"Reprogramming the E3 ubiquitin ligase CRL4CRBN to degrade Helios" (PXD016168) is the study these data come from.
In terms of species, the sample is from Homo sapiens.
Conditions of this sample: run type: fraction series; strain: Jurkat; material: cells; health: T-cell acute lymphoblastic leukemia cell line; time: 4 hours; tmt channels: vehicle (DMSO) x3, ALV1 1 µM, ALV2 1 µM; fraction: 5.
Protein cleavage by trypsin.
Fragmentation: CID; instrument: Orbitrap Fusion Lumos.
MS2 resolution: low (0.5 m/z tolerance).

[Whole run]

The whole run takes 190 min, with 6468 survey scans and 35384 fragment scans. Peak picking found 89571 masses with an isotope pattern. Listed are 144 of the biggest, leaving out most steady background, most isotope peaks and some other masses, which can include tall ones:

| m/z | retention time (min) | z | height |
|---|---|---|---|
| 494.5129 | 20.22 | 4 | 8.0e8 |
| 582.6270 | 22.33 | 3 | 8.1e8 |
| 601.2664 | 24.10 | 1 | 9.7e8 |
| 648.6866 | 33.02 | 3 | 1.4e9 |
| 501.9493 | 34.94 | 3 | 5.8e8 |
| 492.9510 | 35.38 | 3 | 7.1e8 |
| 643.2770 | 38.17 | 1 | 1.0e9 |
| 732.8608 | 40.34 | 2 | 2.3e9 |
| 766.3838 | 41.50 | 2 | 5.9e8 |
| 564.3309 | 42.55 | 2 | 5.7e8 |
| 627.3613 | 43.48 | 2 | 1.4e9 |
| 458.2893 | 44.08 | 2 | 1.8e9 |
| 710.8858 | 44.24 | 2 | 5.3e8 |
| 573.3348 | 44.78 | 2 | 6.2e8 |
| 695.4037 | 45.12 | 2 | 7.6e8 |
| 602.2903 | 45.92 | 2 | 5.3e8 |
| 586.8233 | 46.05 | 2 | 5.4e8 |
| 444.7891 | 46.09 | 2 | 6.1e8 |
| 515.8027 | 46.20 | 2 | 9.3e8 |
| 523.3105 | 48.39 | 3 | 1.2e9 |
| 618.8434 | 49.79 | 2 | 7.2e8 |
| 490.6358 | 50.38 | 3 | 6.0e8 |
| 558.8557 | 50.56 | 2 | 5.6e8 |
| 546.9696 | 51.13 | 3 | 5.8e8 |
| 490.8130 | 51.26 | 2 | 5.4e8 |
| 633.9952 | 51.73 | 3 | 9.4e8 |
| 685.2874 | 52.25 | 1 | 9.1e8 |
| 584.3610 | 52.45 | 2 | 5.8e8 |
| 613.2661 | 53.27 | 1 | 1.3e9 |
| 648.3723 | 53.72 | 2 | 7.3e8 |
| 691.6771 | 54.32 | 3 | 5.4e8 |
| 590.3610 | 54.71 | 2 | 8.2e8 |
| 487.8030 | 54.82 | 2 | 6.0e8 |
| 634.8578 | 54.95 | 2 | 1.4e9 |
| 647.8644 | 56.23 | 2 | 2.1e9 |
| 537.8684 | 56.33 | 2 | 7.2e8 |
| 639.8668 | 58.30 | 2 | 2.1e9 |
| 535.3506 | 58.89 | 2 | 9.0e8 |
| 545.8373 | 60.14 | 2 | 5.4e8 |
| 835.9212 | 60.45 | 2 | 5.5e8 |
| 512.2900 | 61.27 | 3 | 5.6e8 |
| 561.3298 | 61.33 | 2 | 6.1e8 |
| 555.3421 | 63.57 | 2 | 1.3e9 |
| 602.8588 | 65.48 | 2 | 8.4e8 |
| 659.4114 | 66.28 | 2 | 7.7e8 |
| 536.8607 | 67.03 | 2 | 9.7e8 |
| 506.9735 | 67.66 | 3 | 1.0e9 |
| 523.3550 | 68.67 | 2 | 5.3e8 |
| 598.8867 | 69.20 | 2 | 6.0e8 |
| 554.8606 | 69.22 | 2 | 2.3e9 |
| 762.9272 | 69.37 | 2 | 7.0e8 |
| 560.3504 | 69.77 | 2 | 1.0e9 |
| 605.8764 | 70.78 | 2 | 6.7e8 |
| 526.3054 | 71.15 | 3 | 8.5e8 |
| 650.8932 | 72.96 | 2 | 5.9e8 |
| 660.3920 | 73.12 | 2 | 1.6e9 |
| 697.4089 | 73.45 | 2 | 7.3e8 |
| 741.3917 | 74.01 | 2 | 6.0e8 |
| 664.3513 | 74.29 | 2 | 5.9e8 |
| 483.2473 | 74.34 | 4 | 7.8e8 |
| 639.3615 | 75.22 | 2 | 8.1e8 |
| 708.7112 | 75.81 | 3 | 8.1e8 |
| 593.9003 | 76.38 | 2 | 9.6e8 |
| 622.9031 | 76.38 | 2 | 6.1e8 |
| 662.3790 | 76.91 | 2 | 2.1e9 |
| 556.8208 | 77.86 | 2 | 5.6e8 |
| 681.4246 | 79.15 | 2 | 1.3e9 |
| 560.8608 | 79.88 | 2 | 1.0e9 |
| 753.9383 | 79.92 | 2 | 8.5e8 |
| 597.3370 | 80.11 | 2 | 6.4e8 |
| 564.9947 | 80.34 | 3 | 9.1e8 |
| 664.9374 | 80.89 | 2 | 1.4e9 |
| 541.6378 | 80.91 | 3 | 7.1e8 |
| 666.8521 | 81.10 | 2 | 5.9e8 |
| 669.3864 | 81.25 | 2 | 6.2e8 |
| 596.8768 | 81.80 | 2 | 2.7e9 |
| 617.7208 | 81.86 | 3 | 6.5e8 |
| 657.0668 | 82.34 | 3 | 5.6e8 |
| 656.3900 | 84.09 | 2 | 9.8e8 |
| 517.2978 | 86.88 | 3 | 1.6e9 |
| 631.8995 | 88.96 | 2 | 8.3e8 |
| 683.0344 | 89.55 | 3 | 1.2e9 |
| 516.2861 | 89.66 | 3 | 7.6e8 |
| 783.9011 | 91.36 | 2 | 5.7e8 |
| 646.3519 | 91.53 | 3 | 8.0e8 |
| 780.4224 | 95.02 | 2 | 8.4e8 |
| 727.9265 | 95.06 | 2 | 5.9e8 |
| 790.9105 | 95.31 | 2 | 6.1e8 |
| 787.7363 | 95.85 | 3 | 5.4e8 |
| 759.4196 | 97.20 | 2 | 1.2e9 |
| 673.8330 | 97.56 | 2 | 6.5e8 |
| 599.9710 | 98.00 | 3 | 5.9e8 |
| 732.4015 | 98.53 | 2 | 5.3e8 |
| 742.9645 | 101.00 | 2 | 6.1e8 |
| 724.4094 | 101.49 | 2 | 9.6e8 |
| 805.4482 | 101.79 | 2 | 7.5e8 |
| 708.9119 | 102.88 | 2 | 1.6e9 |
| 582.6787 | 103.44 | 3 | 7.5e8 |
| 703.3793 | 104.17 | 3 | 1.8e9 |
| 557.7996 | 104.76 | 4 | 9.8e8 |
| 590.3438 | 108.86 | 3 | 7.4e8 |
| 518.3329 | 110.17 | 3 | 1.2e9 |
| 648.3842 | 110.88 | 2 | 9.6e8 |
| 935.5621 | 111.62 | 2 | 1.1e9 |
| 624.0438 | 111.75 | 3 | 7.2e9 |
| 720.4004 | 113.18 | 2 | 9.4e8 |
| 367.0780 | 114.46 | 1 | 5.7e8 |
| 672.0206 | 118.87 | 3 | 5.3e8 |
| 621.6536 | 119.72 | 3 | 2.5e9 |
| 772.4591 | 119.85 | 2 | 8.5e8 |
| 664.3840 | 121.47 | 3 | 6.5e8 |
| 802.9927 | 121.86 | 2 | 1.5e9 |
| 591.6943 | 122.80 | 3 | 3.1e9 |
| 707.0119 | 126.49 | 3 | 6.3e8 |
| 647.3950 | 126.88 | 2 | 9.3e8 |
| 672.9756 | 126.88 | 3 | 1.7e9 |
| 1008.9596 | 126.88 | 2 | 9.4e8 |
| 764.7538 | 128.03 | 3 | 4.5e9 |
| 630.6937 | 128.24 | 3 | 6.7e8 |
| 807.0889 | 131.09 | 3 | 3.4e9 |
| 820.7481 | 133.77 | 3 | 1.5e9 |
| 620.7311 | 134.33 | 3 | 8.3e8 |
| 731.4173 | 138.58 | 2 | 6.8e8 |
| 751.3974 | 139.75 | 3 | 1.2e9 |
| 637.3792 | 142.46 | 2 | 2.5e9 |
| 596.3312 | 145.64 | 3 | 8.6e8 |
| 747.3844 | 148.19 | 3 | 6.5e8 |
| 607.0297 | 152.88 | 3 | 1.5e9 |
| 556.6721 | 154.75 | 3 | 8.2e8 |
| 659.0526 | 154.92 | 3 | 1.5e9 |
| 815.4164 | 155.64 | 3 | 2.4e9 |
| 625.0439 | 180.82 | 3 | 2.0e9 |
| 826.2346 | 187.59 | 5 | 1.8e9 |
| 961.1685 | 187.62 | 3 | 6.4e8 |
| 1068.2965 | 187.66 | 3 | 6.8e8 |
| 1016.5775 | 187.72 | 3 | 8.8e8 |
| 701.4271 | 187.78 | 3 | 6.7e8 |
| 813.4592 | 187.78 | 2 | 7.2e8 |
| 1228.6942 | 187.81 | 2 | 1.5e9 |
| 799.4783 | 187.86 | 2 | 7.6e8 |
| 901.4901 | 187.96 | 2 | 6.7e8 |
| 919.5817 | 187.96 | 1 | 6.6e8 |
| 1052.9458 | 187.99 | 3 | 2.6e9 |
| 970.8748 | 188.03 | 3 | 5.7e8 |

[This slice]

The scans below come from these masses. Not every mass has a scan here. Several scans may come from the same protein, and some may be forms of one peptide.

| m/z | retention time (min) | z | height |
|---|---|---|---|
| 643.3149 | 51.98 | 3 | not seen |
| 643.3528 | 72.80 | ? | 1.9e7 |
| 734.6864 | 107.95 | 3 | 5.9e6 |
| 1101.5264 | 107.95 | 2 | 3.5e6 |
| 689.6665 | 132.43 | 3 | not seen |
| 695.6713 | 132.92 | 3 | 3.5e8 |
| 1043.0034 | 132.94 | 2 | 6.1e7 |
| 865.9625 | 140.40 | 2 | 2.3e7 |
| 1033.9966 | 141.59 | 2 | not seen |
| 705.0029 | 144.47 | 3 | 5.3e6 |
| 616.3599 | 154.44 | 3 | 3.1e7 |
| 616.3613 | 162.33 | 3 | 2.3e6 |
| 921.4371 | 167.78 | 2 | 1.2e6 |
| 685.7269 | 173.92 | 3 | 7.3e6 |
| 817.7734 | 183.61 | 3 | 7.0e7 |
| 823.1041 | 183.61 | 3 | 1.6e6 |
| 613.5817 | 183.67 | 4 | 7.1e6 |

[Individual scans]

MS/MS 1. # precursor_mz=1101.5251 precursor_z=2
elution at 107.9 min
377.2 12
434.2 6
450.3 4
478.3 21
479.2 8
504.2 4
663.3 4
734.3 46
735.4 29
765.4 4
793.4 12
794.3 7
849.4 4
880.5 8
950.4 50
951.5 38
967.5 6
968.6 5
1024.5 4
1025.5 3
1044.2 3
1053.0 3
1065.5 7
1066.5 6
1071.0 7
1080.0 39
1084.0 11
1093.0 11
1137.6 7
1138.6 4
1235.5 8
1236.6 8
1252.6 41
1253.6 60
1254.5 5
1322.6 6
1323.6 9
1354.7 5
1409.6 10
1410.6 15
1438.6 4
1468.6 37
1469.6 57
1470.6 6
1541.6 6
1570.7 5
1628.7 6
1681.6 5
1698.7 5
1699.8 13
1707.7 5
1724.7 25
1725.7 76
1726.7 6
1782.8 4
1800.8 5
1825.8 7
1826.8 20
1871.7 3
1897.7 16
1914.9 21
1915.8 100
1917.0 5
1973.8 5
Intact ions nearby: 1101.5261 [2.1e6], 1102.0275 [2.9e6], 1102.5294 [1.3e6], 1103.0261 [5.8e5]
Call: (+229.16)-FTPSMSSGLDTDTETDLR
Estimated probability: 99%
Close rivals: none
Interpreted peaks:
950.4 y8+
734.3 y6+
1252.6 b10+
951.5 y8+ isotope
1468.6 b12+
1724.7 y16+
1914.9 b16+
478.3 b2+
1897.7 b16-NH3+
793.4 b5+
377.2 b1+
1409.6 y13+
1235.5 y11+
880.5 b6+
479.2 b2+ isotope
1236.6 y11+ isotope
1137.6 b9+
1825.8 y17+
1065.5 y9+
794.3 b5+ isotope
1322.6 y12+
967.5 b7+
1541.6 a13+
1066.5 y9+ isotope
1707.7 y16-NH3+
1698.7 b14+
504.2 y4+
1782.8 b15-NH3+
450.3 a2+
1138.6 b9+ isotope
765.4 a5+
849.4 y7+
1024.5 b8+

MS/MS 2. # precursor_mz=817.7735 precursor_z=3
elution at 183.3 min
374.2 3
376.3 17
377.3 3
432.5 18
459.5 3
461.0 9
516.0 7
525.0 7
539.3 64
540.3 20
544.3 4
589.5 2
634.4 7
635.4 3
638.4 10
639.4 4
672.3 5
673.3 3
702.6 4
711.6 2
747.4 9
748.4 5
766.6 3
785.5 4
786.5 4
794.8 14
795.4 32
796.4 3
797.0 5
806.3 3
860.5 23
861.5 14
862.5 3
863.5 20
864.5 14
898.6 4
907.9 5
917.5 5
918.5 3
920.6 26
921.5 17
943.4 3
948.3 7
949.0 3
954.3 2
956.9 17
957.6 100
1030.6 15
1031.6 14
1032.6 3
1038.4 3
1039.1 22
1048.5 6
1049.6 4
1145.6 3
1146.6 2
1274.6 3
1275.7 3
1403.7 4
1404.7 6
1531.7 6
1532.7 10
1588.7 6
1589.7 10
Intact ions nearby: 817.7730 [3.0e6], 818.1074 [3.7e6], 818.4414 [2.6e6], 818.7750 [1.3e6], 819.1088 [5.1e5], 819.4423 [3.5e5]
Call: (+229.16)-C(+57.02)MILIGIDEEQGPQVYK(+229.16)
Estimated probability: 99%
Close rivals: none
Interpreted peaks:
539.3 y2+
920.6 y6+
860.5 b5+
863.5 y5+
540.3 y2+ isotope
432.5 y5++
376.3 y1+
921.5 y6+ isotope
956.9 b15++
1030.6 b7+
794.8 b12++
861.5 b5+ isotope
864.5 y5+ isotope
638.4 y3+
461.0 y6++
747.4 b4+
634.4 b3+
1048.5 y7+
1531.7 b11+
1588.7 b12+
1404.7 y10-NH3+
748.4 b4+ isotope
917.5 b6+
1049.6 y7+ isotope
639.4 y3+ isotope
1403.7 b10+
898.6 b14-H2O++
918.5 b6+ isotope
377.3 y1+ isotope
1274.6 b9+
1145.6 b8+
635.4 b3+ isotope
1146.6 b8+ isotope
711.6 y10++
589.5 y8++

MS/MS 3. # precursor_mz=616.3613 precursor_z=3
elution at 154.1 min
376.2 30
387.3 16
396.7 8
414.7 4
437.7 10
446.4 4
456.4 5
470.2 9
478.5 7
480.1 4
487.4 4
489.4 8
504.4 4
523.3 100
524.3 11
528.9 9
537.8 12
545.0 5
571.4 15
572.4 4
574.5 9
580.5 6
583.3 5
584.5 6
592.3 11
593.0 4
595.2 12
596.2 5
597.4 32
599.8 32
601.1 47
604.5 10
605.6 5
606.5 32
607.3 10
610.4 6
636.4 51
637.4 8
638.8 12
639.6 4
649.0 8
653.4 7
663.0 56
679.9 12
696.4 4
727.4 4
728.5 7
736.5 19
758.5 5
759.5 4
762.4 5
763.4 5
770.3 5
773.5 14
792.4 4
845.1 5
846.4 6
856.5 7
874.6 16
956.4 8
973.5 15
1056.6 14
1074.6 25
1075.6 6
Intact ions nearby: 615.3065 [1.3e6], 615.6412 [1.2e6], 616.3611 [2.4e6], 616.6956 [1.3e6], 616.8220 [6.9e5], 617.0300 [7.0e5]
Call: (+229.16)-LLDSST(+27.99)VTHLFK(+229.16)
Estimated probability: 60%
Close rivals: none
Interpreted peaks:
523.3 y2+
663.0 b10++
636.4 y3+
597.4 b9-H2O++
606.5 b9++
376.2 y1+
1074.6 b8+
736.5 b11++
387.3 y4++
874.6 y5+
571.4 b3+
973.5 b7+
773.5 y4+
1056.6 b8-H2O+
638.8 y9++
595.2 y8++
537.8 b8++
524.3 y2+ isotope
437.7 b6++ or y5++
528.9 b8-H2O++
637.4 y3+ isotope
1075.6 b8+ isotope
456.4 b2+
572.4 b3+ isotope
696.4 y10++

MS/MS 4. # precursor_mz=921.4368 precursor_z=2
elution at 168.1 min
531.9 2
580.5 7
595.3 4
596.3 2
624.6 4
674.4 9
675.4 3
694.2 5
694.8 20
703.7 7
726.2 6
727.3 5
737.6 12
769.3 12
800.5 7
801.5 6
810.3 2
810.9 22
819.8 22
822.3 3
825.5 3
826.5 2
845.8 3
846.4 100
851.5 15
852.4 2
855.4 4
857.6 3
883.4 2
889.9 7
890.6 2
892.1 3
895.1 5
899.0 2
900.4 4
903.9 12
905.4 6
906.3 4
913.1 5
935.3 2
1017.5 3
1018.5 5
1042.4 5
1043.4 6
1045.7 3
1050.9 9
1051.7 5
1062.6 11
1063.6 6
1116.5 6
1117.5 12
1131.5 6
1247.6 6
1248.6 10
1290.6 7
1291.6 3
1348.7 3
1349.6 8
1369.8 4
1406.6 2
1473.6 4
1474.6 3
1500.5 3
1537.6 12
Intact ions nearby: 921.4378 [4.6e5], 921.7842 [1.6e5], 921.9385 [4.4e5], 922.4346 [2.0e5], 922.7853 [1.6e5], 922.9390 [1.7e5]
Call: (+229.16)-ITENIGC(+57.02)VMTGMTAD
Estimated probability: 90%
Close rivals: none
Interpreted peaks:
800.5 b5+
1247.6 b9+
726.2 y7+
1116.5 b8+
1042.4 y10+
595.3 y6+
1348.7 b10+
825.5 y8+
857.6 b6+
1017.5 b7+

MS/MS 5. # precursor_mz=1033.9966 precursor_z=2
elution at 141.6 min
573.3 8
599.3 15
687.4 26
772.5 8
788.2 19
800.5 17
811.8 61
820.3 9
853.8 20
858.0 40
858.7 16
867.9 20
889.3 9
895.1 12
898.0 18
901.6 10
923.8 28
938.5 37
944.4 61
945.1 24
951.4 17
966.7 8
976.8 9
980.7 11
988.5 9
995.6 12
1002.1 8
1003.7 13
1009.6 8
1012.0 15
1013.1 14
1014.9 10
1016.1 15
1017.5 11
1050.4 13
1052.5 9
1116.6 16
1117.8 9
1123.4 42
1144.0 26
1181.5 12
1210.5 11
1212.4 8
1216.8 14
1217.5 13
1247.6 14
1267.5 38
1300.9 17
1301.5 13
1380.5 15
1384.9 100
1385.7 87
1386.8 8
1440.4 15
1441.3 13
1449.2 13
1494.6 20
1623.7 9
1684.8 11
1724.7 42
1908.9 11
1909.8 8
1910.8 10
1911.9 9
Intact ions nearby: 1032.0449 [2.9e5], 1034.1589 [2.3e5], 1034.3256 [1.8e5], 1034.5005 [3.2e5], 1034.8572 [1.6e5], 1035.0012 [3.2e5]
Call: (+229.16)-ITENIGC(+57.02)VMTGMTAD(-18.01)SR
Estimated probability: 25%
Close rivals: (+229.16)-ITENIGC(+57.02)VMTGMT(-18.01)ADSR (20%); (+229.16)-ITENIGC(+57.02)VMT(-18.01)GMTADSR (20%); (+229.16)-ITENIGC(+57.02)VMTGMTADS(-18.01)R (20%)
The site of the modification is ambiguous.
Interpreted peaks, assuming the first:
1724.7 y16+
1267.5 y12+
687.4 b4+
1494.6 y14+
800.5 b5+
951.4 y9+
1116.6 b8+
1380.5 y13+
1247.6 b9+
1050.4 y10+
1210.5 y11+
1017.5 b7+
1623.7 y15+
820.3 y8+
573.3 b3+
772.5 a5+

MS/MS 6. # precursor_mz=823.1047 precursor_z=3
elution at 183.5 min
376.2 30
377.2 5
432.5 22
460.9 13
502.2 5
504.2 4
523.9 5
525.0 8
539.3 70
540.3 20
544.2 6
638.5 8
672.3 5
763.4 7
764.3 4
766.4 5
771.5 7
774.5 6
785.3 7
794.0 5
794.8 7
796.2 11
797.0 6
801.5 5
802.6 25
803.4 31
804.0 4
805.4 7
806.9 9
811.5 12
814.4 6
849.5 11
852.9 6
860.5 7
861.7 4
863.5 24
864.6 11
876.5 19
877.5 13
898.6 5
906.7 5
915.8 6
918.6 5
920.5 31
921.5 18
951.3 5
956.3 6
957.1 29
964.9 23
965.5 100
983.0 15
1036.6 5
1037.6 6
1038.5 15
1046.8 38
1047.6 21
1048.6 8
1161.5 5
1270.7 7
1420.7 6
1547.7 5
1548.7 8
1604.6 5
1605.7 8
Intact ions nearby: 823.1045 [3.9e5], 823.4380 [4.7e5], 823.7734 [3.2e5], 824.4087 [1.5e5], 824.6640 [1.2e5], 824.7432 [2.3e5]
Compared with scan 2, the neutral mass is about 15.99 Da heavier. Shared peaks include that scan's y1+, y2+, y3+, y5+, y5++, y6+ and y6++. Moved by the same mass, divided by the ion's charge: scan 2's b4+ to 763.4, b5+ to 876.5, b8+ to 1161.5, b11+ to 1547.7, b15++ to 964.9.
Call: (+229.16)-C(+57.02)M(+15.99)ILIGIDEEQGPQVYK(+229.16)
Estimated probability: 99%
Close rivals: none
Interpreted peaks:
539.3 y2+
1046.8 b16++
803.4 b12++
920.5 y6+
376.2 y1+
957.1 y15-H2O++
863.5 y5+
964.9 b15++
432.5 y5++
540.3 y2+ isotope
876.5 b5+
921.5 y6+ isotope
877.5 b5+ isotope
460.9 y6++
864.6 y5+ isotope
796.2 y12++
525.0 y7++
638.5 y3+
763.4 b4+
774.5 b11++
1037.6 b16-H2O++
1547.7 b11+
377.2 y1+ isotope
766.4 y4+
794.0 b12-H2O++
1161.5 b8+
764.3 b4+ isotope

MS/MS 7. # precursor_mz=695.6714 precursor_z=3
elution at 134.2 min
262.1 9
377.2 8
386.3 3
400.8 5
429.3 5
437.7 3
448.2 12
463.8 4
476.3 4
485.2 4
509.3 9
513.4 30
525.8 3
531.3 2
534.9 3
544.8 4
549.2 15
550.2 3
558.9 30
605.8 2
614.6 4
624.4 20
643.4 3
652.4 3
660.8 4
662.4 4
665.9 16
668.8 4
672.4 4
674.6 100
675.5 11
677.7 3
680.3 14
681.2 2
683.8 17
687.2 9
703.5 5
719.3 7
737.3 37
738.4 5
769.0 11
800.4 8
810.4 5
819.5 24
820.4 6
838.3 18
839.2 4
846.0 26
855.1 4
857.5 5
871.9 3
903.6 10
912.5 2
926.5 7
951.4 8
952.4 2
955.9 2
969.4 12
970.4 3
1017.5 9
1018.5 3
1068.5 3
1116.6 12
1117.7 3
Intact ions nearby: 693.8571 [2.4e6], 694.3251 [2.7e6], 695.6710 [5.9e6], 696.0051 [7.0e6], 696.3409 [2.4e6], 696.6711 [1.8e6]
Against scan 4, the neutral mass is about 243.13 Da heavier. The peaks in common include that scan's b5+, b6+, b7+ and b8+. Shifted by that mass: that scan's y6+ to 838.3 (y8+ here), y7+ to 969.4 (y9+ here), y8+ to 1068.5 (y10+ here).
Call: (+229.16)-ITENIGC(+57.02)VMTGMTADSR
Estimated probability: 99%
Close rivals: none
Interpreted peaks:
674.6 b10++
737.3 y7+
558.9 b8++
846.0 b14-H2O++
819.5 b13++
624.4 b9++
838.3 y8+
665.9 b10-H2O++
549.2 y5+
680.3 y6+
1116.6 b8+
969.4 y9+
448.2 y4+
769.0 b12++
903.6 b15-H2O++
509.3 b7++
1017.5 b7+
262.1 y2+
377.2 y3+
800.4 b5+
951.4 y9-H2O+
719.3 y7-H2O+
857.5 b6+
738.4 y7+ isotope
703.5 b11++
485.2 y9++
839.2 y8+ isotope
550.2 y5+ isotope
871.9 y16++
1117.7 b8+ isotope
970.4 y9+ isotope
1018.5 b7+ isotope
534.9 y10++
643.4 y12++
1068.5 y10+
912.5 b15++
531.3 y5-H2O+
681.2 y6+ isotope

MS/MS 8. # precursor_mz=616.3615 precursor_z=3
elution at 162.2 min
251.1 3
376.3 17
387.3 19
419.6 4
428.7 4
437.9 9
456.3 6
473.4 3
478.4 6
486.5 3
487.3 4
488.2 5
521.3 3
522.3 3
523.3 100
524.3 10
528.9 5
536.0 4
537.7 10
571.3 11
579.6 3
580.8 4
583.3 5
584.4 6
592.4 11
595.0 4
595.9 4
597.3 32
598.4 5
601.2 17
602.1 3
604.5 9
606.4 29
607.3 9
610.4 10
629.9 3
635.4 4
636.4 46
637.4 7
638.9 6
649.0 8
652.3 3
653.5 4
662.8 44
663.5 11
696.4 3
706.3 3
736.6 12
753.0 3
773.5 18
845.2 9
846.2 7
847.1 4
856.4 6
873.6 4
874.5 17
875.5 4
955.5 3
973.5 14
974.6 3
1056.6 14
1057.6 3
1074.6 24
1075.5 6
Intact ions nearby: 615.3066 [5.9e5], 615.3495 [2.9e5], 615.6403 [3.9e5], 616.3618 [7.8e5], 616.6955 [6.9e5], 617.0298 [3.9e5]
Call: (+229.16)-LLDSST(+27.99)VTHLFK(+229.16)
Estimated probability: 55%
Close rivals: none
Interpreted peaks:
523.3 y2+
636.4 y3+
662.8 b10++
597.3 b9-H2O++
606.4 b9++
1074.6 b8+
387.3 y4++
773.5 y4+
376.3 y1+
874.5 y5+
1056.6 b8-H2O+
973.5 b7+ or y6+
736.6 b11++
571.3 b3+
610.4 parent-H2O+++
537.7 b8++
524.3 y2+ isotope
437.9 b6++ or y5++
637.4 y3+ isotope
1075.5 b8+ isotope
456.3 b2+
638.9 y9++
875.5 y5+ isotope
1057.6 b8-H2O+ isotope
696.4 y10++
753.0 y11++

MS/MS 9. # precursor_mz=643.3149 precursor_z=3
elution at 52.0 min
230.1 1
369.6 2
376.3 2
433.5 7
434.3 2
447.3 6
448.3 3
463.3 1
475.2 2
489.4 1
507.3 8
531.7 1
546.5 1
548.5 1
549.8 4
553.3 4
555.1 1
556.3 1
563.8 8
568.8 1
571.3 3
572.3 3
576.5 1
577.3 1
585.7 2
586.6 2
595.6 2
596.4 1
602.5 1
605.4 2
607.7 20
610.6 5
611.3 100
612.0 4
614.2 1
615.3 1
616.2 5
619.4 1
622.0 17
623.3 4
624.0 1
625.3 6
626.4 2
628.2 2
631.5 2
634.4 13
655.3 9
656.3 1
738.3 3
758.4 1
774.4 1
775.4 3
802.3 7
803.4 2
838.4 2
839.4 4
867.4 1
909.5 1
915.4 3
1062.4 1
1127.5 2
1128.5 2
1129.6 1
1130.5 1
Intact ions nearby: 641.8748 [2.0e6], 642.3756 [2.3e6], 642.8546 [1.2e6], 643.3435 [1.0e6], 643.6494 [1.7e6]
Call: (+229.16)-DAHGQQM(+15.99)IFPYYGR
Estimated probability: 99%
Close rivals: none
Interpreted peaks:
655.3 y5+
507.3 b7++
563.8 b8++
802.3 y6+
553.3 b3+
915.4 y7+
738.3 b5+
838.4 a6+
803.4 y6+ isotope
656.3 y5+ isotope

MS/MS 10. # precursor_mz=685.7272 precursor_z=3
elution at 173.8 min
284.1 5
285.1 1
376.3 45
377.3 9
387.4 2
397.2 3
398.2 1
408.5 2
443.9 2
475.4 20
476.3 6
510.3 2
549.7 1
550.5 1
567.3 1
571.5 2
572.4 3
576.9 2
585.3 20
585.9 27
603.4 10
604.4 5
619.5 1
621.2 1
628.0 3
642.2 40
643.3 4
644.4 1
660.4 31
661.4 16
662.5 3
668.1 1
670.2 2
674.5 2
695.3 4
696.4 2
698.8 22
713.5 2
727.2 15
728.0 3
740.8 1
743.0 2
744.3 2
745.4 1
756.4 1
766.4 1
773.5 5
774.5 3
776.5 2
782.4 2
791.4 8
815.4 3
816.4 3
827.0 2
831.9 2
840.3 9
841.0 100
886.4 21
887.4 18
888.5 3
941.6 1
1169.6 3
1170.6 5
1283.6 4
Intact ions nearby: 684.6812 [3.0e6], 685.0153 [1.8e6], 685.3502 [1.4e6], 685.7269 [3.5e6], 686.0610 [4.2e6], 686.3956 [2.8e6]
Call: (+229.16)-AAEGWAAPDALLGQVK(+229.16)
Estimated probability: 99%
Close rivals: none
Interpreted peaks:
376.3 y1+
642.2 b11++
660.4 y4+
698.8 b12++
886.4 b7+
475.4 y2+
585.3 b10++ or y9++
661.4 y4+ isotope
727.2 b13++
603.4 y3+
377.3 y1+ isotope
840.3 b15++
791.4 b14++
476.3 y2+ isotope
773.5 y5+
604.4 y3+ isotope
815.4 b6+
774.5 y5+ isotope
387.4 y5++

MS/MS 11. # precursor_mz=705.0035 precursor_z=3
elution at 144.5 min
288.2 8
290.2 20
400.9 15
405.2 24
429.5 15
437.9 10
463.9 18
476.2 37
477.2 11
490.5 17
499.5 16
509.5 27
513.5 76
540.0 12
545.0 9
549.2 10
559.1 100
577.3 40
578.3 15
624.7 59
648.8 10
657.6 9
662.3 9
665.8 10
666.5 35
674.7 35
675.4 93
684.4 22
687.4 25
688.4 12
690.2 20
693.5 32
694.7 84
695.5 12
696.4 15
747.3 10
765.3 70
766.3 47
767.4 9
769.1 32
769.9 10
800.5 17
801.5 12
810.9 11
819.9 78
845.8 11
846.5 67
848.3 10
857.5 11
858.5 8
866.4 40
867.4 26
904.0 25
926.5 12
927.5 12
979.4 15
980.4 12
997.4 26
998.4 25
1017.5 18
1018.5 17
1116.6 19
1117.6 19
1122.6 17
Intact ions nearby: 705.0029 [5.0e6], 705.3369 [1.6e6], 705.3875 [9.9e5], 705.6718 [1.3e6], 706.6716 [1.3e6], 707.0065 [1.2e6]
Relative to scan 7, this peptide measures about 28.00 Da heavier. The peaks in common include that scan's b6+, b7+, b8+, b8++, b9++, b10++, b12++ and b13++. Moved by the same mass: scan 7's y2+ to 290.2, y3+ to 405.2, y4+ to 476.2, y5+ to 577.3, y7+ to 765.3.
Call: (+229.16)-ITENIGC(+57.02)VMTGMTADS(+27.99)R
Estimated probability: 85%
Close rivals: none
Interpreted peaks:
559.1 b8++
819.9 b13++
765.3 y7+
624.7 b9++
866.4 y8+
577.3 y5+
476.2 y4+
674.7 b10++
769.1 b12++
867.4 y8+ isotope
997.4 y9+
687.4 b4+
405.2 y3+
290.2 y2+
1116.6 b8+
1017.5 b7+
800.5 b5+
499.5 y9++
578.3 y5+ isotope
688.4 b4+ isotope
477.2 y4+ isotope
857.5 b6+
549.2 y10++
665.8 b10-H2O++
747.3 y7-H2O+
657.6 y12++

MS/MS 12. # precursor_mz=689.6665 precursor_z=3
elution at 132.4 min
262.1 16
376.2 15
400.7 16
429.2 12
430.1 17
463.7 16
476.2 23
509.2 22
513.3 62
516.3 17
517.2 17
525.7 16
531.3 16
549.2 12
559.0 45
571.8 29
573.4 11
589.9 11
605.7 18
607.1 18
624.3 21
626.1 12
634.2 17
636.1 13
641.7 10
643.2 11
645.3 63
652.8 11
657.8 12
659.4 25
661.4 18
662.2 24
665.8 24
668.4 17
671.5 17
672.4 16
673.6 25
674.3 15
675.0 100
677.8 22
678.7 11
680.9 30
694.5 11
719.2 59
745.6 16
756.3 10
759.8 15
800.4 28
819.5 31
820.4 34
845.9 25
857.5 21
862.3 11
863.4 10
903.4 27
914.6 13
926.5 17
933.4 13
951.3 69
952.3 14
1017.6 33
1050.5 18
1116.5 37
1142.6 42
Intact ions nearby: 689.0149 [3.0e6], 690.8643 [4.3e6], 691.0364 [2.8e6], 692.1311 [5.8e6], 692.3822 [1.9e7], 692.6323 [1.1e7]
Against scan 7, the neutral mass is about 18.01 Da lighter. Recurring here: scan 7's b6+, b7+, b8+, b8++, b9++, b10++, b13++ and y2+. Shifted by that mass, divided by the ion's charge: that scan's b15++ to 903.4, y4+ to 430.1, y5+ to 531.3, y6+ to 662.2, y7+ to 719.2.
Call: (+229.16)-ITENIGC(+57.02)VMTGMTAD(-18.01)SR
Estimated probability: 60%
Close rivals: (+229.16)-ITENIGC(+57.02)VMTGMT(-18.01)ADSR (15%); (+229.16)-ITENIGC(+57.02)VMT(-18.01)GMTADSR (5%)
The site of the modification is ambiguous.
Interpreted peaks, assuming the first:
675.0 b10++
951.3 y9+
719.2 y7+
559.0 b8++
1116.5 b8+
820.4 y8+
1017.6 b7+
819.5 b13++
800.4 b5+
903.4 b15++
845.9 b14-H2O++
662.2 y6+
665.8 b10-H2O++
476.2 y9++
624.3 b9++
857.5 b6+
605.7 y11++
1050.5 y10+
430.1 y4+
634.2 y12++
531.3 y5+
262.1 y2+
525.7 y10++
952.3 y9+ isotope
694.5 b11-H2O++
573.4 b3+

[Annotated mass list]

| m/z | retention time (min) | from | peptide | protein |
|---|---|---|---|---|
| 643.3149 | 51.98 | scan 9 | (+229.16)-DAHGQQM(+15.99)IFPYYGR | NOTCH1 |
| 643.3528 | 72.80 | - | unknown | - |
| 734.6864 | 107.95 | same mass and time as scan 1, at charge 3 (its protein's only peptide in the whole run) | (+229.16)-FTPSMSSGLDTDTETDLR | CCNL2 (rests on one peptide) |
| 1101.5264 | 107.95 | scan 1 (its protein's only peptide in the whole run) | (+229.16)-FTPSMSSGLDTDTETDLR | CCNL2 (rests on one peptide) |
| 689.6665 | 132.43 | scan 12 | (+229.16)-ITENIGC(+57.02)VMTGMTAD(-18.01)SR (uncertain) | PSMA6, if the peptide is right |
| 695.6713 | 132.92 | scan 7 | (+229.16)-ITENIGC(+57.02)VMTGMTADSR | PSMA6 |
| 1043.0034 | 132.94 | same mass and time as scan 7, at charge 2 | (+229.16)-ITENIGC(+57.02)VMTGMTADSR | PSMA6 |
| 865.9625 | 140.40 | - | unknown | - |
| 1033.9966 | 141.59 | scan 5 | (+229.16)-ITENIGC(+57.02)VMTGMTAD(-18.01)SR (site uncertain) | PSMA6 |
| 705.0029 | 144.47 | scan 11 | (+229.16)-ITENIGC(+57.02)VMTGMTADS(+27.99)R | PSMA6 |
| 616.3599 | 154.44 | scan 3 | (+229.16)-LLDSST(+27.99)VTHLFK(+229.16) (uncertain) | PSMA6, if the peptide is right |
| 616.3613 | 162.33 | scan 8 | (+229.16)-LLDSST(+27.99)VTHLFK(+229.16) (uncertain) | PSMA6, if the peptide is right |
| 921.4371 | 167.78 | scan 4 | (+229.16)-ITENIGC(+57.02)VMTGMTAD | PSMA6 |
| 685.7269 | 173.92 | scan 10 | (+229.16)-AAEGWAAPDALLGQVK(+229.16) | NOTCH1 |
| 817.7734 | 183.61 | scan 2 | (+229.16)-C(+57.02)MILIGIDEEQGPQVYK(+229.16) | PSMA6 |
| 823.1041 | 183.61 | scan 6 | (+229.16)-C(+57.02)M(+15.99)ILIGIDEEQGPQVYK(+229.16) | PSMA6 |
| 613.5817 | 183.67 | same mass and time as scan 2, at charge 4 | (+229.16)-C(+57.02)MILIGIDEEQGPQVYK(+229.16) | PSMA6 |

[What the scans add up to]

- Scans 2, 4, 5, 6, 7 and 11: 3 peptides of Proteasome subunit alpha type-6 (PSMA6, P60900). These scans cover residues 72-88 and 137-153 of its 246 residues. Scans 3, 8 and 12 may belong here too.
- Scans 9 and 10: 2 peptides of Neurogenic locus notch homolog protein 1 (NOTCH1, P46531). These scans cover residues 1609-1622 and 1634-1649 of its 2555 residues.